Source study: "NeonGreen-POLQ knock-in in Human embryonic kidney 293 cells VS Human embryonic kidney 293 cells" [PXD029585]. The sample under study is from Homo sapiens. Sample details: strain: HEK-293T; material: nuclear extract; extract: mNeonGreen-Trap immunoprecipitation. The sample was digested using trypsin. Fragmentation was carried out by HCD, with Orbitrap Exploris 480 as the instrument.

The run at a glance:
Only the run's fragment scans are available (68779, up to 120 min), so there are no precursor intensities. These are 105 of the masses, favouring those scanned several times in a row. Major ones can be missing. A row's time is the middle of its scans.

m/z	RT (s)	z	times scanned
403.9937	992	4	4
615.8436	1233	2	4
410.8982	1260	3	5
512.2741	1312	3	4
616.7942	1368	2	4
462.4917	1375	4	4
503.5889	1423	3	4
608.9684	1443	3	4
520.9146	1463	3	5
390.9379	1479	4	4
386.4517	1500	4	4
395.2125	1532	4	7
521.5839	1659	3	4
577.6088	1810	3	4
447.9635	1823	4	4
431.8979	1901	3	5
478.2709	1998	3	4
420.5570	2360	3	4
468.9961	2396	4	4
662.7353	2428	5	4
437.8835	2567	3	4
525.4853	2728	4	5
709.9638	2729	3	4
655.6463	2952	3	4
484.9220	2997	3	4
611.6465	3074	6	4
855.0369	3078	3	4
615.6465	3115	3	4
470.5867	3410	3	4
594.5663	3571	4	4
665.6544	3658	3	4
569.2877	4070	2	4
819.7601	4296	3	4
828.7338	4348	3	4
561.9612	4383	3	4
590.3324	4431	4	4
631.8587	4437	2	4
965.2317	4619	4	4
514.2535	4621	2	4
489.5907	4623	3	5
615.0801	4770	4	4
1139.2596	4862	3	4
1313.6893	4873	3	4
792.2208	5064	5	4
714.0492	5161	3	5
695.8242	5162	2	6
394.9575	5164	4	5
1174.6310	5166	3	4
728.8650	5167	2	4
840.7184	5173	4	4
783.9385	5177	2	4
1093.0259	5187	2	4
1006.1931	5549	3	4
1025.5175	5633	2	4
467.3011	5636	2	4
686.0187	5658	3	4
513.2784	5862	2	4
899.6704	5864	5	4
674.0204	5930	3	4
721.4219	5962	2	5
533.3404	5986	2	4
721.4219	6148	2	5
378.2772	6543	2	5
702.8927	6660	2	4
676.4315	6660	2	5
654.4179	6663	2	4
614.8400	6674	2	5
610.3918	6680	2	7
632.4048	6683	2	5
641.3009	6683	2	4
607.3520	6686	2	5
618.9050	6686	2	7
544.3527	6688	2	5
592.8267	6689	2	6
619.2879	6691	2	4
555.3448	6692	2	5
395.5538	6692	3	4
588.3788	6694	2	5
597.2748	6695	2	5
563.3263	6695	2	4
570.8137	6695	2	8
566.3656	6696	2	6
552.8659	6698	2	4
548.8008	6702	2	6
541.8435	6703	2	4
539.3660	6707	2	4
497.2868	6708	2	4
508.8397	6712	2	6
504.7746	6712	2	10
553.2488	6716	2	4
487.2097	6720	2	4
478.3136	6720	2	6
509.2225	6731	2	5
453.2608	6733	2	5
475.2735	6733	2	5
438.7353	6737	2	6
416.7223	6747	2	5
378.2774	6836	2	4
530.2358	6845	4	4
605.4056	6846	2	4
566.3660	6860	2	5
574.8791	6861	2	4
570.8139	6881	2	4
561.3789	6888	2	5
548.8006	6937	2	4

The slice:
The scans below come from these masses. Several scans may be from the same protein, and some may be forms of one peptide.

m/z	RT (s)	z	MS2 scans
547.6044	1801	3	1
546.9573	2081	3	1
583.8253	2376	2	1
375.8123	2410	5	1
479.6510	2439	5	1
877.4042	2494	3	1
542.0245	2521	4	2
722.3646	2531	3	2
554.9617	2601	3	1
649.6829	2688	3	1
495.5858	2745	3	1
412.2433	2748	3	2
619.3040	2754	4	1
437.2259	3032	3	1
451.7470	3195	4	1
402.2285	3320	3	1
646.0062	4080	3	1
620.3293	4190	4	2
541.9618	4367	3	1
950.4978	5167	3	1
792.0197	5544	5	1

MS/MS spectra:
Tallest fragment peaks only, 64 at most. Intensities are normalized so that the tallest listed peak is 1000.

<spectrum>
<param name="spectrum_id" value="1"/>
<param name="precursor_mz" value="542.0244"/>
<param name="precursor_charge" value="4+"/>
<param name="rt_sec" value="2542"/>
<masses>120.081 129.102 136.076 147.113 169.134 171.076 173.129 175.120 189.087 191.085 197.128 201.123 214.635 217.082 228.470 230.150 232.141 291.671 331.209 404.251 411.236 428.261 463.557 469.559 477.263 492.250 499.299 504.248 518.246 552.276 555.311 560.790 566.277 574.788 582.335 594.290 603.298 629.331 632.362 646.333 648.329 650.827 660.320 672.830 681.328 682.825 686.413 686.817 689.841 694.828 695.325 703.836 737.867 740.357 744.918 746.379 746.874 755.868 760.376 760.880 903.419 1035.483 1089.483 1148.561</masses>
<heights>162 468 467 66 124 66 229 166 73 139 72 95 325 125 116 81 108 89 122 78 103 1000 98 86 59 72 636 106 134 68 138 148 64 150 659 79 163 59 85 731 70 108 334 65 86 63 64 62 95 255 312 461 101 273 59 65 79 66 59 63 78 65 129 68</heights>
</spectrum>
Interpretation: TDKQRENYLGNSLM[+15.9949]APVGR, 99%
From: Multiple myeloma tumor-associated protein 2 (MMTAG2, Q9BU76)
Marked peaks: 175.120 [y1] | 232.141 [y2] | 331.209 [y3] | 428.261 [y4] | 214.635 [y4++] | 499.299 [y5] | 646.333 [y6] | 217.082 [b2] | 629.331 [b5] | 1035.483 [b8] | 518.246 [b8++] | 1148.561 [b9] | 574.788 [b9++] | 603.298 [b10++] | 660.320 [b11++] | 703.836 [b12++] | 469.559 [b12+++] | 760.376 [b13++] | 411.236 [y4-NH3] | 582.335 [y6-CH4SO] | 566.277 [b9-NH3++] | 594.290 [b10-H2O++] | 694.828 [b12-H2O++] | 695.325 [b12-NH3++] | 189.087 [a2] | 169.134 [int. PV-CO] | 173.129 [int. SL-CO] | 197.128 [int. PV] | 201.123 [int. SL] | 136.076 [imm. Y] | 760.880 [b13++ isotope]

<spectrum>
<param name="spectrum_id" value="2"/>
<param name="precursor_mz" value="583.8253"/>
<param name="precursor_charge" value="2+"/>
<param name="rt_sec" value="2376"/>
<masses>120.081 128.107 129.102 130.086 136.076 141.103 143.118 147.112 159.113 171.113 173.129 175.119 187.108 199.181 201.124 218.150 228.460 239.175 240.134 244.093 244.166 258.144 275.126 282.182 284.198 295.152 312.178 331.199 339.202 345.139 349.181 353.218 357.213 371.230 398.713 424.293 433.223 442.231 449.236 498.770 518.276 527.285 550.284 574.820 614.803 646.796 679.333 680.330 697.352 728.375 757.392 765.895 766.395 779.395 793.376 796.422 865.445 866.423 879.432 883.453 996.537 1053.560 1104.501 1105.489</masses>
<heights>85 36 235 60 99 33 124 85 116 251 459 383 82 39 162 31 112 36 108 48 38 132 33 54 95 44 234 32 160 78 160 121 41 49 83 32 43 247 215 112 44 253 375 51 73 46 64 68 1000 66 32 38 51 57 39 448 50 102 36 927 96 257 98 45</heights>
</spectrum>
Interpretation: LGLSVFTHHR, 99%
From: Multiple myeloma tumor-associated protein 2 (MMTAG2, Q9BU76)
Marked peaks: 175.119 [y1] | 312.178 [y2] | 449.236 [y3] | 550.284 [y4] | 697.352 [y5] | 349.181 [y5++] | 796.422 [y6] | 398.713 [y6++] | 883.453 [y7] | 442.231 [y7++] | 996.537 [y8] | 498.770 [y8++] | 1053.560 [y9] | 527.285 [y9++] | 171.113 [b2] | 284.198 [b3] | 371.230 [b4] | 295.152 [y2-NH3] | 680.330 [y5-NH3] | 779.395 [y6-NH3] | 865.445 [y7-H2O] | 866.423 [y7-NH3] | 433.223 [y7-H2O++] | 518.276 [y9-H2O++] | 353.218 [b4-H2O] | 143.118 [a2] | 574.820 [parent-H2O++] | 159.113 [int. SV-CO] | 173.129 [int. LS-CO] | 187.108 [int. SV] | 201.124 [int. LS] | 240.134 [int. GLS-H2O] | 258.144 [int. GLS] | 275.126 [int. HH] | 357.213 [int. GLSV] | 120.081 [imm. F]

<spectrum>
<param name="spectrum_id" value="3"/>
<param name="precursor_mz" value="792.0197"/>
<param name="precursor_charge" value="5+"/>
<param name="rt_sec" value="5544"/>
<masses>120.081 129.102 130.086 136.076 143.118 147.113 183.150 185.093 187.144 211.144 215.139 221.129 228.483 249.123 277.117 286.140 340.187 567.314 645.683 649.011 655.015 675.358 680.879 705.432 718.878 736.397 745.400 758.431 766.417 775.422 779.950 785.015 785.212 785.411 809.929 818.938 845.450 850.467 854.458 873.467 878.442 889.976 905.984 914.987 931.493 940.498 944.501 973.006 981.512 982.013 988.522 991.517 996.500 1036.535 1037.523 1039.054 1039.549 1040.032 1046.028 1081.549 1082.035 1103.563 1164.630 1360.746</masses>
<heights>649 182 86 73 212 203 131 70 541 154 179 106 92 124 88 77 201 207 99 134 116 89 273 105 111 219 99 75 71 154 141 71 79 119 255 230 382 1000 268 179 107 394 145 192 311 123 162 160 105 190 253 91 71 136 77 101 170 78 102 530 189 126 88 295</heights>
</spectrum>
Interpretation: GLDISHISQRLESLSAATTFEPLEPVKDTDIQGFLK, 99%
From: Nuclear pore complex protein Nup93 (NUP93, Q8N1F7)
Marked peaks: 147.113 [y1] | 705.432 [y6] | 1036.535 [y9] | 1164.630 [y10] | 1360.746 [y12] | 680.879 [y12++] | 745.400 [y13++] | 850.467 [y15++] | 567.314 [y15+++] | 914.987 [y16++] | 988.522 [y17++] | 1039.054 [y18++] | 286.140 [b3] | 736.397 [b7] | 675.358 [b12++] | 718.878 [b13++] | 775.422 [b14++] | 818.938 [b15++] | 854.458 [b16++] | 889.976 [b17++] | 940.498 [b18++] | 785.411 [b22+++] | 931.493 [b26+++] | 129.102 [y1-H2O] | 130.086 [y1-NH3] | 905.984 [y16-H2O++] | 766.417 [b14-H2O++] | 809.929 [b15-H2O++] | 845.450 [b16-H2O++] | 982.013 [b19-H2O++] | 143.118 [a2] | 183.150 [int. PL-CO] | 211.144 [int. PL] | 221.129 [int. TF-CO] | 249.123 [int. TF] | 277.117 [int. FE] | 340.187 [int. EPL] | 120.081 [imm. F] | 1039.549 [y18++ isotope]

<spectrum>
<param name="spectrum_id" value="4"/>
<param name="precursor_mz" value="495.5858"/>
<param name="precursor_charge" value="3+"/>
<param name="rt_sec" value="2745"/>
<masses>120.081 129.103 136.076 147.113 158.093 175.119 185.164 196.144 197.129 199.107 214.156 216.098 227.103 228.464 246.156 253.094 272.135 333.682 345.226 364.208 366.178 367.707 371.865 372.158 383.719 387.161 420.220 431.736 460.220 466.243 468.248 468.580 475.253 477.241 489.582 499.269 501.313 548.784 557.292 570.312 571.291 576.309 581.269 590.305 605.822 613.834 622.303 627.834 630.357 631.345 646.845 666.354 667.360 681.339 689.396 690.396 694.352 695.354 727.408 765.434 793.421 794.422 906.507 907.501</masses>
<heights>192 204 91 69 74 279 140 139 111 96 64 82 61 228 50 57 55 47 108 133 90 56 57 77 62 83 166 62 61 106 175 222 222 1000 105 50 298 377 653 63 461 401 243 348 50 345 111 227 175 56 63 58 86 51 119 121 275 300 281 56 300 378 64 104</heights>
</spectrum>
Interpretation: QLM[+15.9949]FSQFAQGRR, 99%
From: Ubiquitin-associated domain-containing protein 2 (UBAC2, Q8NBM4)
Marked peaks: 175.119 [y1] | 367.707 [y6++] | 431.736 [y7++] | 475.253 [y8++] | 548.784 [y9++] | 622.303 [y10++] | 158.093 [y1-NH3] | 499.269 [y4-NH3] | 570.312 [y5-NH3] | 466.243 [y8-H2O++] | 590.305 [y10-CH4SO++] | 372.158 [b3-NH3] | 214.156 [a2] | 489.582 [parent-H2O+++] | 120.081 [imm. F]
Likely also present: SQIHDIVLVGGSTR (3+, m/z 494.61): 216.098 [b2] | 420.220 [y4] | 477.241 [y5] | 576.309 [y6] | 581.269 [b5] | 689.396 [y7] | 694.352 [b6] | 793.421 [b7] | 906.507 [b8]

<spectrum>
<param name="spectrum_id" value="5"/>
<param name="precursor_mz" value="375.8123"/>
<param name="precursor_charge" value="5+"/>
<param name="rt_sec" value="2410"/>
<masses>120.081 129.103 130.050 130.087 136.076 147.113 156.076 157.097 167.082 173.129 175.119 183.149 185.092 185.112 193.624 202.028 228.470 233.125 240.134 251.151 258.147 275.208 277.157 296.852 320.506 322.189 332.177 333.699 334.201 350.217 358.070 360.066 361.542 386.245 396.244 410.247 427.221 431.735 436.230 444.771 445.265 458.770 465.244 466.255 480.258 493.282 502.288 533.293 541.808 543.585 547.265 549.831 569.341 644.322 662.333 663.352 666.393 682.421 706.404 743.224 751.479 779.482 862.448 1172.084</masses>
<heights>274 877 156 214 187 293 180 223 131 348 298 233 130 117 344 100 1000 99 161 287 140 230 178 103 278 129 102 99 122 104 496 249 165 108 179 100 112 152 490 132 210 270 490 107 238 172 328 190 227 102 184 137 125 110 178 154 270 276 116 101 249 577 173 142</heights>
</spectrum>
Interpretation: PLARDLLHPSLEEEKK, 99%
From: Ribosomal protein eS27-like (RPS27L, Q71UM5)
Marked peaks: 147.113 [y1] | 275.208 [y2] | 533.293 [y4] | 662.333 [y5] | 862.448 [y7] | 431.735 [y7++] | 480.258 [y8++] | 320.506 [y8+++] | 277.157 [b5++] | 666.393 [b6] | 333.699 [b6++] | 779.482 [b7] | 458.770 [b8++] | 129.103 [y1-H2O] | 130.087 [y1-NH3] | 386.245 [y3-H2O] | 193.624 [y3-H2O++] | 258.147 [y4-H2O++] | 644.322 [y5-H2O] | 541.808 [b10-H2O++] | 663.352 [b12-NH3++] | 183.149 [a2] | 751.479 [a7] | 427.221 [int. PSLE]

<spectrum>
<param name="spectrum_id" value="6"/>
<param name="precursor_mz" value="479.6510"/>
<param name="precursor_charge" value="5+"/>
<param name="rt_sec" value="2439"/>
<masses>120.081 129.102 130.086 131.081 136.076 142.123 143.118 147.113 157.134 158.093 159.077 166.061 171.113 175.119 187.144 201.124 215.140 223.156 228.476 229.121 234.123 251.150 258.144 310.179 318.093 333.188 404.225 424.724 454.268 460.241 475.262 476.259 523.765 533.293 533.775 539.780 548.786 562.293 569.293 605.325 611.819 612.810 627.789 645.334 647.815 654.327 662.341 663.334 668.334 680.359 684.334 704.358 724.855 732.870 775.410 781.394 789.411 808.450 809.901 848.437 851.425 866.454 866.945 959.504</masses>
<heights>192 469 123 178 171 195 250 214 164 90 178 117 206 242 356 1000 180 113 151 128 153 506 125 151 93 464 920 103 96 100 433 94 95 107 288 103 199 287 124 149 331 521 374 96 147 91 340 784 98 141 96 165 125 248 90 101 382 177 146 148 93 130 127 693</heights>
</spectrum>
Interpretation: LGLSVFTHHRVESGGPGTSAASAR, 90%
From: Multiple myeloma tumor-associated protein 2 (MMTAG2, Q9BU76)
Marked peaks: 175.119 [y1] | 333.188 [y3] | 404.225 [y4] | 475.262 [y5] | 562.293 [y6] | 704.358 [y21+++] | 171.113 [b2] | 789.411 [b15++] | 866.454 [b17++] | 158.093 [y1-NH3] | 645.334 [y7-H2O] | 680.359 [b12-NH3++] | 143.118 [a2] | 258.144 [int. GLS] | 120.081 [imm. F]

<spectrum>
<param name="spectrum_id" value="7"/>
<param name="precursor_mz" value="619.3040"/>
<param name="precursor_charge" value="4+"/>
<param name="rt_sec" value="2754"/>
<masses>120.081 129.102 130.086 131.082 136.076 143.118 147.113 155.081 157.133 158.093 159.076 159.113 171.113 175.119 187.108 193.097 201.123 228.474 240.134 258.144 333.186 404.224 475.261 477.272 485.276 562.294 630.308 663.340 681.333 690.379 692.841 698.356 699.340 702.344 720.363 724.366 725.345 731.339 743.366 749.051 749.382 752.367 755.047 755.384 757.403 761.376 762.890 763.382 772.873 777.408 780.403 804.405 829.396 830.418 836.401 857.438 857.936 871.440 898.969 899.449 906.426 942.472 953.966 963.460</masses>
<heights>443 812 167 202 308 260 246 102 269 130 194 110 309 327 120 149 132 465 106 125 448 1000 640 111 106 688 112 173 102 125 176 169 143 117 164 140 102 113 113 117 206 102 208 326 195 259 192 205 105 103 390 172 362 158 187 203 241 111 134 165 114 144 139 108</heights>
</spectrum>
Compared with scan 6, the neutral mass is about 79.97 Da heavier. Shared peaks include that scan's b2, y1, y3, y4, y5 and y6. Shifted by that mass, divided by the ion's charge: that scan's b15++ to 829.396, b17++ to 906.426.
Interpretation: LGLSVFTHHRVES[+79.9663]GGPGTSAASAR, 90%
From: Multiple myeloma tumor-associated protein 2 (MMTAG2, Q9BU76)
Marked peaks: 175.119 [y1] | 333.186 [y3] | 404.224 [y4] | 475.261 [y5] | 562.294 [y6] | 663.340 [y7] | 720.363 [y8] | 171.113 [b2] | 829.396 [b15++] | 906.426 [b17++] | 158.093 [y1-NH3] | 761.376 [y16-H3PO4++] | 953.966 [y19-H3PO4++] | 780.403 [b15-H3PO4++] | 857.438 [b17-H3PO4++] | 143.118 [a2] | 131.082 [int. GT-CO] | 155.081 [int. GP] | 159.076 [int. GT] | 159.113 [int. SV-CO] | 187.108 [int. SV] | 201.123 [int. LS] | 240.134 [int. GLS-H2O] | 258.144 [int. GLS] | 120.081 [imm. F] | 857.936 [b17-H3PO4++ isotope]

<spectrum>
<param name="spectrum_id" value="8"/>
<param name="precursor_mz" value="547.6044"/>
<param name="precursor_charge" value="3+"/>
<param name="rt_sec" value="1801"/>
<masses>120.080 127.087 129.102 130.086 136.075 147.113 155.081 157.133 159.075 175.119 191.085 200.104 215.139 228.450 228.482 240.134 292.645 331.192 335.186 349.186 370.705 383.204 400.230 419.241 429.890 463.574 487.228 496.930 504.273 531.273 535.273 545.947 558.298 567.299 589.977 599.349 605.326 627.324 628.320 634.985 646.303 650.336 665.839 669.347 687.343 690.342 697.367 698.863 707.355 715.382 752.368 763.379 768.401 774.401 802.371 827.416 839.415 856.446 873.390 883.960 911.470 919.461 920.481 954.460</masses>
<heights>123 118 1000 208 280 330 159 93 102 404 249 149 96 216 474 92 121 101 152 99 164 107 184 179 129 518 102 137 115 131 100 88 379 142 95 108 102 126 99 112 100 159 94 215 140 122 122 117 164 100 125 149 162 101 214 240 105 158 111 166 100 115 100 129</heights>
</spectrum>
Interpretation: SQRDPLAADESAPQR, 99%
From: Protein LTV1 homolog (LTV1, Q96GA3)
Marked peaks: 175.119 [y1] | 400.230 [y3] | 558.298 [y5] | 687.343 [y6] | 802.371 [y7] | 487.228 [b4] | 292.645 [b5++] | 697.367 [b6] | 349.186 [b6++] | 768.401 [b7] | 954.460 [b9] | 383.204 [y3-NH3]

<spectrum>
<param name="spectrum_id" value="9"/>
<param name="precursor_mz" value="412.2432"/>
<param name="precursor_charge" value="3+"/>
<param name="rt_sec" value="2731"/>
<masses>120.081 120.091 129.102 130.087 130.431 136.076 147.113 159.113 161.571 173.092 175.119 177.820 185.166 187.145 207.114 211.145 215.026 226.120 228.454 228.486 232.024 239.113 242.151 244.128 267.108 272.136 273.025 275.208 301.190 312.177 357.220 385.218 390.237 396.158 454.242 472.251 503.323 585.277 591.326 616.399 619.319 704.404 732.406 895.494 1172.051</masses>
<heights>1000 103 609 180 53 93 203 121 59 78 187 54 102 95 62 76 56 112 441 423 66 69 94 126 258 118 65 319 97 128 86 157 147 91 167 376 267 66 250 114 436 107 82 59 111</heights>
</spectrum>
Interpretation: RDLSFLLDKK, 99%
From: Lysine-specific demethylase PHF2 (PHF2, O75151)
Marked peaks: 147.113 [y1] | 275.208 [y2] | 390.237 [y3] | 503.323 [y4] | 616.399 [y5] | 272.136 [b2] | 385.218 [b3] | 472.251 [b4] | 619.319 [b5] | 732.406 [b6] | 129.102 [y1-H2O] | 130.087 [y1-NH3] | 454.242 [b4-H2O] | 357.220 [a3] | 591.326 [a5] | 244.128 [int. DK] | 120.081 [imm. F]

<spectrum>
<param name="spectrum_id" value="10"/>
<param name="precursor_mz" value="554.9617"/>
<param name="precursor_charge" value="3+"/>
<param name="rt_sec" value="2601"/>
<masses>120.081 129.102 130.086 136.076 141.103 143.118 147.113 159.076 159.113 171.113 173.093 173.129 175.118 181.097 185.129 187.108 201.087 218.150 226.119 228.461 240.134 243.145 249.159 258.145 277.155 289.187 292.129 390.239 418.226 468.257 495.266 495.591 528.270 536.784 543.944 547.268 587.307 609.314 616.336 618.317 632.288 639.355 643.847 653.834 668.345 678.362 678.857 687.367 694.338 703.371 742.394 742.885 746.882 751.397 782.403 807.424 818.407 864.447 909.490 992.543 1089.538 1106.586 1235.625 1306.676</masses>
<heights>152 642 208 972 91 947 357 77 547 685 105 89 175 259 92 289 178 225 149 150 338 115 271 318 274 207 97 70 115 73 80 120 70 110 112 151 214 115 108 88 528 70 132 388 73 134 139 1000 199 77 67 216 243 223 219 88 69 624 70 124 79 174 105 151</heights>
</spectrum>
Interpretation: VASVAENKGLFEEAAK, 99%
From: Nuclear pore complex protein Nup93 (NUP93, Q8N1F7)
Marked peaks: 147.113 [y1] | 218.150 [y2] | 289.187 [y3] | 418.226 [y4] | 547.268 [y5] | 694.338 [y6] | 807.424 [y7] | 864.447 [y8] | 992.543 [y9] | 1106.586 [y10] | 1235.625 [y11] | 618.317 [y11++] | 1306.676 [y12] | 653.834 [y12++] | 703.371 [y13++] | 746.882 [y14++] | 782.403 [y15++] | 171.113 [b2] | 258.145 [b3] | 129.102 [y1-H2O] | 130.086 [y1-NH3] | 609.314 [y11-H2O++] | 240.134 [b3-H2O] | 143.118 [a2] | 159.076 [int. AS] | 159.113 [int. SV-CO] | 173.093 [int. AE-CO] | 187.108 [int. SV] | 201.087 [int. AE] | 243.145 [int. NK] | 120.081 [imm. F]

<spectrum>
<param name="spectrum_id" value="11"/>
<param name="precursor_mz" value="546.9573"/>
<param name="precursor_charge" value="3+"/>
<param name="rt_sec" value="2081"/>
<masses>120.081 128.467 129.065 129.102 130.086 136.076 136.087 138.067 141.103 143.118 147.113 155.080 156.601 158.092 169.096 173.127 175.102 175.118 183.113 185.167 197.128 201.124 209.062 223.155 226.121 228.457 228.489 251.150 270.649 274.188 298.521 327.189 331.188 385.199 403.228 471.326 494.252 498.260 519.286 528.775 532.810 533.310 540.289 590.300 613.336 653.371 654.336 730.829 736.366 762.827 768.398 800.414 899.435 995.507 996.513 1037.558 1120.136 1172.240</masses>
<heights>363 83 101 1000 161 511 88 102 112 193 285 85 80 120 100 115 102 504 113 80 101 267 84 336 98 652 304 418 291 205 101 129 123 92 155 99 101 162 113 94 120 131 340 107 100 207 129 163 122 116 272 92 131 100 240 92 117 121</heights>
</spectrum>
Interpretation: HLYTKDIDIHEVR, 99%
From: Heterogeneous nuclear ribonucleoprotein U (HNRNPU, Q00839)
Marked peaks: 175.118 [y1] | 274.188 [y2] | 403.228 [y3] | 540.289 [y4] | 270.649 [y4++] | 653.371 [y5] | 327.189 [y5++] | 768.398 [y6] | 996.513 [y8] | 613.336 [y10++] | 251.150 [b2] | 158.092 [y1-NH3] | 223.155 [a2] | 136.076 [imm. Y]

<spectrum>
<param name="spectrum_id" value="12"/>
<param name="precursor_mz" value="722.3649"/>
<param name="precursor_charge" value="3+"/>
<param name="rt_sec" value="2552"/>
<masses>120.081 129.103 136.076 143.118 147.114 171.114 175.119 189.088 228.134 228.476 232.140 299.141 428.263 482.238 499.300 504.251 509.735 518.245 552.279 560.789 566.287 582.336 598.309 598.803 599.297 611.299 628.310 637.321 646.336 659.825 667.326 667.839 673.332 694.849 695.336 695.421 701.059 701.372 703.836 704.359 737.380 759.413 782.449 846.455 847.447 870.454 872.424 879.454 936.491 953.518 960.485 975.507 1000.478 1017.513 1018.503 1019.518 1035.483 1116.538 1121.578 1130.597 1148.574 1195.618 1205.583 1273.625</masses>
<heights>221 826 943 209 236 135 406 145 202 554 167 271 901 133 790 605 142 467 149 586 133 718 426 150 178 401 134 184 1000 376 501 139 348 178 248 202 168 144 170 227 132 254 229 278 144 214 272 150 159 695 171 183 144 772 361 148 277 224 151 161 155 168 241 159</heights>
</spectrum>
The same neutral mass as scan 1, at another charge and at about the same time. The peaks in common include scan 1's b8++, b9, b12++, y1, y2, y4, y5 and y6.
Interpretation: TDKQRENYLGNSLM[+15.9949]APVGR, 99%
From: Multiple myeloma tumor-associated protein 2 (MMTAG2, Q9BU76)
Marked peaks: 175.119 [y1] | 232.140 [y2] | 428.263 [y4] | 499.300 [y5] | 646.336 [y6] | 759.413 [y7] | 846.455 [y8] | 960.485 [y9] | 1017.513 [y10] | 1130.597 [y11] | 704.359 [y13++] | 872.424 [b7] | 1035.483 [b8] | 518.245 [b8++] | 1148.574 [b9] | 1205.583 [b10] | 703.836 [b12++] | 582.336 [y6-CH4SO] | 695.421 [y7-CH4SO] | 782.449 [y8-CH4SO] | 953.518 [y10-CH4SO] | 1000.478 [y10-NH3] | 509.735 [b8-NH3++] | 695.336 [b12-NH3++] | 189.088 [a2] | 143.118 [int. LG-CO] | 171.114 [int. LG] | 136.076 [imm. Y]

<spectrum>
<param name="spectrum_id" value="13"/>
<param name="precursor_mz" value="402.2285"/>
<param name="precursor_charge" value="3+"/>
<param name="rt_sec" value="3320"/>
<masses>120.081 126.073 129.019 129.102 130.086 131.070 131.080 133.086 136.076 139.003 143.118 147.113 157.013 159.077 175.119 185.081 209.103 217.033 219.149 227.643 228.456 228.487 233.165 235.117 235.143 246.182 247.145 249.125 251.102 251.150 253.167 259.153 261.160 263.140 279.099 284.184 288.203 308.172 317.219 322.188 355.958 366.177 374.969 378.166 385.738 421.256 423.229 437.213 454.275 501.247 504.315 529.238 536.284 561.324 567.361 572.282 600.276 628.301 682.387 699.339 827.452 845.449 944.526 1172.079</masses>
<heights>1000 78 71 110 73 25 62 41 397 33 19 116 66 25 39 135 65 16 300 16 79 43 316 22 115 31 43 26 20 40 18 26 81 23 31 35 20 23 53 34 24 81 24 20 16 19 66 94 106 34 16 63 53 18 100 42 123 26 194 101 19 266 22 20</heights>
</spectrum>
Interpretation: LFVYDLHAVK, 99%
From: Ubiquitin-associated domain-containing protein 2 (UBAC2, Q8NBM4)
Marked peaks: 147.113 [y1] | 246.182 [y2] | 317.219 [y3] | 454.275 [y4] | 227.643 [y4++] | 567.361 [y5] | 284.184 [y5++] | 682.387 [y6] | 845.449 [y7] | 423.229 [y7++] | 944.526 [y8] | 261.160 [b2] | 129.102 [y1-H2O] | 130.086 [y1-NH3] | 233.165 [a2] | 209.103 [int. HA] | 219.149 [int. FV-CO] | 235.143 [int. VY-CO] | 247.145 [int. FV] | 251.102 [int. YD-CO] | 251.150 [int. LH] | 263.140 [int. VY] | 279.099 [int. YD] | 308.172 [int. HAV] | 322.188 [int. LHA] | 366.177 [int. DLH] | 378.166 [int. VYD] | 421.256 [int. LHAV] | 437.213 [int. DLHA] | 529.238 [int. YDLH] | 120.081 [imm. F] | 136.076 [imm. Y]

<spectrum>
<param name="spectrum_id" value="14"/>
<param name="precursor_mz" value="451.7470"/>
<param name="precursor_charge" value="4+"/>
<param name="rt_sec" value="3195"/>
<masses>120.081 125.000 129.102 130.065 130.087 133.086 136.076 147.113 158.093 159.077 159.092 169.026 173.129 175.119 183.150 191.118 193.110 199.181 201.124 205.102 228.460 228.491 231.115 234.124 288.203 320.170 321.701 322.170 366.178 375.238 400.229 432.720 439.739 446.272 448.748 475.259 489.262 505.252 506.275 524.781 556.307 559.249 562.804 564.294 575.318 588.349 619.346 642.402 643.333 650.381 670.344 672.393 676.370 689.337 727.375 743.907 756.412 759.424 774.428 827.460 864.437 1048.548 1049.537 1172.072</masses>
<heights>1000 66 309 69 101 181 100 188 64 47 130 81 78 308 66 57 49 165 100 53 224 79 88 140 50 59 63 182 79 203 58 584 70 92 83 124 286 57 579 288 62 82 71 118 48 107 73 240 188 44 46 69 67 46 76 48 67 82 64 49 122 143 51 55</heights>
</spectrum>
Interpretation: HDRIVQDLALHMSLR, 99%
From: Replication factor C subunit 1 (RFC1, P35251)
Marked peaks: 175.119 [y1] | 288.203 [y2] | 375.238 [y3] | 506.275 [y4] | 643.333 [y5] | 322.170 [y5++] | 756.412 [y6] | 827.460 [y7] | 556.307 [y14+++] | 205.102 [b3++] | 864.437 [b7] | 432.720 [b7++] | 489.262 [b8++] | 1048.548 [b9] | 524.781 [b9++] | 158.093 [y1-NH3] | 505.252 [b4-NH3]

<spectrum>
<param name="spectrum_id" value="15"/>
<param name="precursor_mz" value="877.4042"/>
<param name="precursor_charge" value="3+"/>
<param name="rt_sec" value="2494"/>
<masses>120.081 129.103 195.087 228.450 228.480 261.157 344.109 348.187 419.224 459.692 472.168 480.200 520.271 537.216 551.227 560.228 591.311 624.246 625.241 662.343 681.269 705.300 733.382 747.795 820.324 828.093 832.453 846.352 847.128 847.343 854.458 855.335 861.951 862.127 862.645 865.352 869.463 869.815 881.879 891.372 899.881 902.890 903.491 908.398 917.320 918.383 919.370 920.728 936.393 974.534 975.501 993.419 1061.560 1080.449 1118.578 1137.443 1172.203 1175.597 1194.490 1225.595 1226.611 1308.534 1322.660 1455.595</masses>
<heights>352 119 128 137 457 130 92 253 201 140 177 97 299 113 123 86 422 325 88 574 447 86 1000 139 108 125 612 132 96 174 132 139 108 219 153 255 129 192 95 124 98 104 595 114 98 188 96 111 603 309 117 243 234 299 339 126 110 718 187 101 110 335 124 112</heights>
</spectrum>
Interpretation: HGGGGGGGSGPSAGSGGGGFGGSAAVAAATASGGK, 99%
From: Polycomb protein SUZ12 (SUZ12, Q15022)
Marked peaks: 261.157 [y3] | 348.187 [y4] | 419.224 [y5] | 520.271 [y6] | 591.311 [y7] | 662.343 [y8] | 733.382 [y9] | 832.453 [y10] | 903.491 [y11] | 974.534 [y12] | 1061.560 [y13] | 1118.578 [y14] | 1175.597 [y15] | 1322.660 [y16] | 195.087 [b2] | 480.200 [b7] | 537.216 [b8] | 624.246 [b9] | 681.269 [b10] | 865.352 [b12] | 936.393 [b13] | 993.419 [b14] | 1080.449 [b15] | 1194.490 [b17] | 1308.534 [b19] | 1455.595 [b20] | 899.881 [b25++] | 129.103 [y1-H2O] | 847.343 [b12-H2O] | 918.383 [b13-H2O] | 459.692 [b13-H2O++] | 560.228 [b16-H2O++] | 747.795 [b21-H2O++] | 908.398 [a13] | 120.081 [imm. F]

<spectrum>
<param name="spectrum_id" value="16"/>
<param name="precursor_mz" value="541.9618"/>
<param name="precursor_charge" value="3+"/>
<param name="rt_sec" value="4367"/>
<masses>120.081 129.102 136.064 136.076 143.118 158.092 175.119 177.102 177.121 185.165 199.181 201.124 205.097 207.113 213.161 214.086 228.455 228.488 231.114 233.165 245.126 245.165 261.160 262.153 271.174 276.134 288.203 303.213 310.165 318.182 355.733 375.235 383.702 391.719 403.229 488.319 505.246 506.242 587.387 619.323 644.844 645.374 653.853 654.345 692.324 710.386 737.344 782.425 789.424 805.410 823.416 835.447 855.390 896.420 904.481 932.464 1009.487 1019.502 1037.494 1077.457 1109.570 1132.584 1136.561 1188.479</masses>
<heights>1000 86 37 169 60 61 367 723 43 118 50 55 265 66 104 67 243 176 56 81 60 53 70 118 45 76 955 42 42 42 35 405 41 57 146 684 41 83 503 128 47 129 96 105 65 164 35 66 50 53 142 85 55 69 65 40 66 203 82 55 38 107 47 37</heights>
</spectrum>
Interpretation: not identified

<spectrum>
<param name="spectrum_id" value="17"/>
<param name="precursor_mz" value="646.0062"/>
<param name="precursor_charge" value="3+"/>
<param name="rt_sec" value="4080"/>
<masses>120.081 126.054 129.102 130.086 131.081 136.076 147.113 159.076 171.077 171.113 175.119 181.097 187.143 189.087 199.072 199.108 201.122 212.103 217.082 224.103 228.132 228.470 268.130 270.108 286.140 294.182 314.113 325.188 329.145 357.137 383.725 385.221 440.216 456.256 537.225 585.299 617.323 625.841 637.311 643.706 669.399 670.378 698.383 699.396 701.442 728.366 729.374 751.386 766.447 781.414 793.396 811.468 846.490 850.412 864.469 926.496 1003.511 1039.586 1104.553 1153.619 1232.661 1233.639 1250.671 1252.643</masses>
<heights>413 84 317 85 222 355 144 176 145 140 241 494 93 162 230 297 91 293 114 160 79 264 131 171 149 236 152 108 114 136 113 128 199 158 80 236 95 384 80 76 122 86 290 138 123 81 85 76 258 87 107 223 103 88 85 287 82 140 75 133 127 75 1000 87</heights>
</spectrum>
Interpretation: ESASPTIPNLDLLEAHTK, 99%
From: Lysine-specific demethylase PHF2 (PHF2, O75151)
Marked peaks: 147.113 [y1] | 385.221 [y3] | 456.256 [y4] | 585.299 [y5] | 698.383 [y6] | 811.468 [y7] | 926.496 [y8] | 1039.586 [y9] | 1153.619 [y10] | 1250.671 [y11] | 625.841 [y11++] | 217.082 [b2] | 129.102 [y1-H2O] | 130.086 [y1-NH3] | 1232.661 [y11-H2O] | 1233.639 [y11-NH3] | 617.323 [y11-NH3++] | 199.072 [b2-H2O] | 270.108 [b3-H2O] | 357.137 [b4-H2O] | 189.087 [a2] | 268.130 [int. SPT-H2O] | 286.140 [int. SPT] | 325.188 [int. IPN] | 440.216 [int. PNLD]

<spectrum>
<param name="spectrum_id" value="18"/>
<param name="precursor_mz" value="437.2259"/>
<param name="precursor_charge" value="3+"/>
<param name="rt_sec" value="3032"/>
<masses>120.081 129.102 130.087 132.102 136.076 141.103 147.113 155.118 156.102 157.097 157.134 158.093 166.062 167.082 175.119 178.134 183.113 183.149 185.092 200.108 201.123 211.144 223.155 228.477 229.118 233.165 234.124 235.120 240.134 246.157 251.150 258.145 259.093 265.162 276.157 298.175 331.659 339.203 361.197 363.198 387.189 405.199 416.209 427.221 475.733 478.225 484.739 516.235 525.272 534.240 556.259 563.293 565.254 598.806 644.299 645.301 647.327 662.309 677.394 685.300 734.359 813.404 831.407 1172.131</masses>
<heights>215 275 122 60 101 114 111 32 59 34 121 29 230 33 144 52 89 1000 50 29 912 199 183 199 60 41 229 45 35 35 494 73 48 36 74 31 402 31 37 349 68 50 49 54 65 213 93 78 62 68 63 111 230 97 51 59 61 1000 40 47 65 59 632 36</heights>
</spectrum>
Interpretation: DLLHPSLEEEK, 99%
From: Ribosomal protein eS27-like (RPS27L, Q71UM5)
Marked peaks: 147.113 [y1] | 276.157 [y2] | 405.199 [y3] | 534.240 [y4] | 647.327 [y5] | 734.359 [y6] | 831.407 [y7] | 416.209 [y7++] | 484.739 [y8++] | 229.118 [b2] | 240.134 [b4++] | 129.102 [y1-H2O] | 130.087 [y1-NH3] | 258.145 [y2-H2O] | 387.189 [y3-H2O] | 516.235 [y4-H2O] | 813.404 [y7-H2O] | 475.733 [y8-H2O++] | 201.123 [a2] | 298.175 [int. PSL] | 427.221 [int. PSLE] | 556.259 [int. PSLEE]

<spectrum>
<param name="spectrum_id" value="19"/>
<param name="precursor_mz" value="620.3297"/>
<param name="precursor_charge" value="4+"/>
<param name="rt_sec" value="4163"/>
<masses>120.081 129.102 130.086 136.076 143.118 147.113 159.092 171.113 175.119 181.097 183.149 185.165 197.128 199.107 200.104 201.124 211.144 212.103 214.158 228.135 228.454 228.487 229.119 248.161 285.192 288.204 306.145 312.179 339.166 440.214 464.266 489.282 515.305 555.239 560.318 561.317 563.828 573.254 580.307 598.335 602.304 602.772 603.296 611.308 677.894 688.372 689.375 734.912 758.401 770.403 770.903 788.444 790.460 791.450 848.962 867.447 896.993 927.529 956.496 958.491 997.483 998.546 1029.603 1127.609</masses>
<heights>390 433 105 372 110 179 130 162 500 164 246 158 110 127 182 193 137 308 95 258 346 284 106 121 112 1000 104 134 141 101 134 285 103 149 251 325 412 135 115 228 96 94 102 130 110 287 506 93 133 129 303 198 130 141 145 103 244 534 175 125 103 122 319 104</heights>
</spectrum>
Relative to scan 17, this peptide measures about 542.29 Da heavier. Recurring here: that scan's y1. Shifted by that mass, divided by the ion's charge: scan 17's y3 to 927.529 (y8 here), y4 to 998.546 (y9 here), y5 to 1127.609 (y10 here), y11++ to 896.993 (y16++ here).
Interpretation: ESASPTIPNLDLLEAHTKEALTK, 99%
From: Lysine-specific demethylase PHF2 (PHF2, O75151)
Marked peaks: 147.113 [y1] | 248.161 [y2] | 561.317 [y5] | 790.460 [y7] | 927.529 [y8] | 464.266 [y8++] | 998.546 [y9] | 1127.609 [y10] | 734.912 [y13++] | 791.450 [y14++] | 896.993 [y16++] | 598.335 [y16+++] | 573.254 [b6] | 129.102 [y1-H2O] | 130.086 [y1-NH3] | 555.239 [b6-H2O] | 440.214 [int. PNLD]

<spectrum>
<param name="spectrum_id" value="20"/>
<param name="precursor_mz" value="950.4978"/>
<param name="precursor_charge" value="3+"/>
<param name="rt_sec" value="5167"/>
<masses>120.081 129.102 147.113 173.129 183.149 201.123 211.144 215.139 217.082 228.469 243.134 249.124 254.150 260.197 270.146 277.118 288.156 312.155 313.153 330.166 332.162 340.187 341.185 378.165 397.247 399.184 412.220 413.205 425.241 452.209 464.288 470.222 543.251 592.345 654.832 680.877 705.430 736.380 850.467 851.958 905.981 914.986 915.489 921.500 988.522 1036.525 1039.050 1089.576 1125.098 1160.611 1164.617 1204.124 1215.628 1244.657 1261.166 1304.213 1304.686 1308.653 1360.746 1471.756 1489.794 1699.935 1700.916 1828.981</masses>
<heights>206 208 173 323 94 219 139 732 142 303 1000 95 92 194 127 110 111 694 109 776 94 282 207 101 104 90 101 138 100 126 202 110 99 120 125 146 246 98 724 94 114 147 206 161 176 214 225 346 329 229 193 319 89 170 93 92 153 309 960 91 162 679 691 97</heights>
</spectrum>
Against scan 3, this peptide measures about 1106.59 Da lighter. Shared peaks include scan 3's y9, y10, y12, y12++, y15++, y16++, y17++ and y18++.
Interpretation: LESLSAATTFEPLEPVKDTDIQGFLK, 99%
From: Nuclear pore complex protein Nup93 (NUP93, Q8N1F7)
Marked peaks: 147.113 [y1] | 260.197 [y2] | 464.288 [y4] | 592.345 [y5] | 705.430 [y6] | 921.500 [y8] | 1036.525 [y9] | 1164.617 [y10] | 1360.746 [y12] | 680.877 [y12++] | 1489.794 [y13] | 1699.935 [y15] | 850.467 [y15++] | 1828.981 [y16] | 914.986 [y16++] | 988.522 [y17++] | 1039.050 [y18++] | 1089.576 [y19++] | 1125.098 [y20++] | 1160.611 [y21++] | 1204.124 [y22++] | 243.134 [b2] | 330.166 [b3] | 129.102 [y1-H2O] | 905.981 [y16-H2O++] | 312.155 [b3-H2O] | 425.241 [b4-H2O] | 215.139 [a2] | 173.129 [int. SL-CO] | 183.149 [int. PL-CO] | 201.123 [int. SL] | 211.144 [int. PL] | 217.082 [int. ES] | 249.124 [int. TF] | 270.146 [int. SLS-H2O] | 277.118 [int. FE] | 288.156 [int. SLS] | 340.187 [int. EPL] | 378.165 [int. TFE] | 120.081 [imm. F] | 915.489 [y16++ isotope]

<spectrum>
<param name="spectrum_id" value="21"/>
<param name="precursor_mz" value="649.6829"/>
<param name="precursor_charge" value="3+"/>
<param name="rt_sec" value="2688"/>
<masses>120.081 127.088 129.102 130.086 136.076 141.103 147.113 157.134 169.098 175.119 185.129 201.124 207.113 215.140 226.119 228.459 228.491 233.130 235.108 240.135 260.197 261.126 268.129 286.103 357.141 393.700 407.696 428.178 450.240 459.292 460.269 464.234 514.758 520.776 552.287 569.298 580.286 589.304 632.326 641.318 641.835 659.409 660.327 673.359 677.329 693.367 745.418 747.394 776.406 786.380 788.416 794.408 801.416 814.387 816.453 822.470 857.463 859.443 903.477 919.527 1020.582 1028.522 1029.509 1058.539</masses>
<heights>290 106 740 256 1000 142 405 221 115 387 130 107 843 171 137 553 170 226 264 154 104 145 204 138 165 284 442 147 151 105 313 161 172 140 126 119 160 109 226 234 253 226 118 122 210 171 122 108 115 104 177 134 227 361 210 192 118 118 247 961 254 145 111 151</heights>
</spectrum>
Interpretation: AYNKEAHLTPYSLQAIK, 99%
From: Replication factor C subunit 1 (RFC1, P35251)
Marked peaks: 147.113 [y1] | 260.197 [y2] | 459.292 [y4] | 659.409 [y6] | 822.470 [y7] | 919.527 [y8] | 460.269 [y8++] | 1020.582 [y9] | 235.108 [b2] | 677.329 [b6] | 814.387 [b7] | 407.696 [b7++] | 464.234 [b8++] | 1028.522 [b9] | 514.758 [b9++] | 129.102 [y1-H2O] | 130.086 [y1-NH3] | 207.113 [a2] | 157.134 [int. AI-CO] | 185.129 [int. AI] | 201.124 [int. SL] | 215.140 [int. LT] | 136.076 [imm. Y]

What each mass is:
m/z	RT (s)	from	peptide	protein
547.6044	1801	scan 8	SQRDPLAADESAPQR	LTV1
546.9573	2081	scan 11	HLYTKDIDIHEVR	HNRNPU
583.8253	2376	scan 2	LGLSVFTHHR	MMTAG2
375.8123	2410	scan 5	PLARDLLHPSLEEEKK	RPS27L
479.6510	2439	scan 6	LGLSVFTHHRVESGGPGTSAASAR	MMTAG2
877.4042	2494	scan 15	HGGGGGGGSGPSAGSGGGGFGGSAAVAAATASGGK	SUZ12
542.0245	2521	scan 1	TDKQRENYLGNSLM[+15.9949]APVGR	MMTAG2
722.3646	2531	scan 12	TDKQRENYLGNSLM[+15.9949]APVGR	MMTAG2
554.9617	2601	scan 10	VASVAENKGLFEEAAK	NUP93
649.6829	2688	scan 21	AYNKEAHLTPYSLQAIK	RFC1
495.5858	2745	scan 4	QLM[+15.9949]FSQFAQGRR	UBAC2
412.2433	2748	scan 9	RDLSFLLDKK	PHF2
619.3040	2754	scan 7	LGLSVFTHHRVES[+79.9663]GGPGTSAASAR	MMTAG2
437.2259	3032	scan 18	DLLHPSLEEEK	RPS27L
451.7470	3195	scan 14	HDRIVQDLALHMSLR	RFC1
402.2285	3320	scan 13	LFVYDLHAVK	UBAC2
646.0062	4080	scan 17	ESASPTIPNLDLLEAHTK	PHF2
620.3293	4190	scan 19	ESASPTIPNLDLLEAHTKEALTK	PHF2
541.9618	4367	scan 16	unassigned	-
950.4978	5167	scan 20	LESLSAATTFEPLEPVKDTDIQGFLK	NUP93
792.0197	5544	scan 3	GLDISHISQRLESLSAATTFEPLEPVKDTDIQGFLK	NUP93

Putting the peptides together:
- Scans 1, 2, 6, 7 and 12: 3 peptides of Multiple myeloma tumor-associated protein 2 (MMTAG2, Q9BU76). These scans cover residues 23-41 and 143-166 of its 263 residues.
- Scans 3, 10 and 20: 3 peptides of Nuclear pore complex protein Nup93 (NUP93, Q8N1F7). These scans cover residues 68-103 and 612-627 of its 819 residues.
- Scans 4 and 13: 2 peptides of Ubiquitin-associated domain-containing protein 2 (UBAC2, Q8NBM4). These scans cover residues 40-49 and 253-264 of its 344 residues.
- Scans 5 and 18: 2 peptides of Ribosomal protein eS27-like (RPS27L, Q71UM5). These scans cover residues 2-17 of its 84 residues.
- Scans 9, 17 and 19: 3 peptides of Lysine-specific demethylase PHF2 (PHF2, O75151). These scans cover residues 536-558 and 702-711 of its 1096 residues.
- Scans 14 and 21: 2 peptides of Replication factor C subunit 1 (RFC1, P35251). These scans cover residues 972-986 and 1065-1081 of its 1148 residues.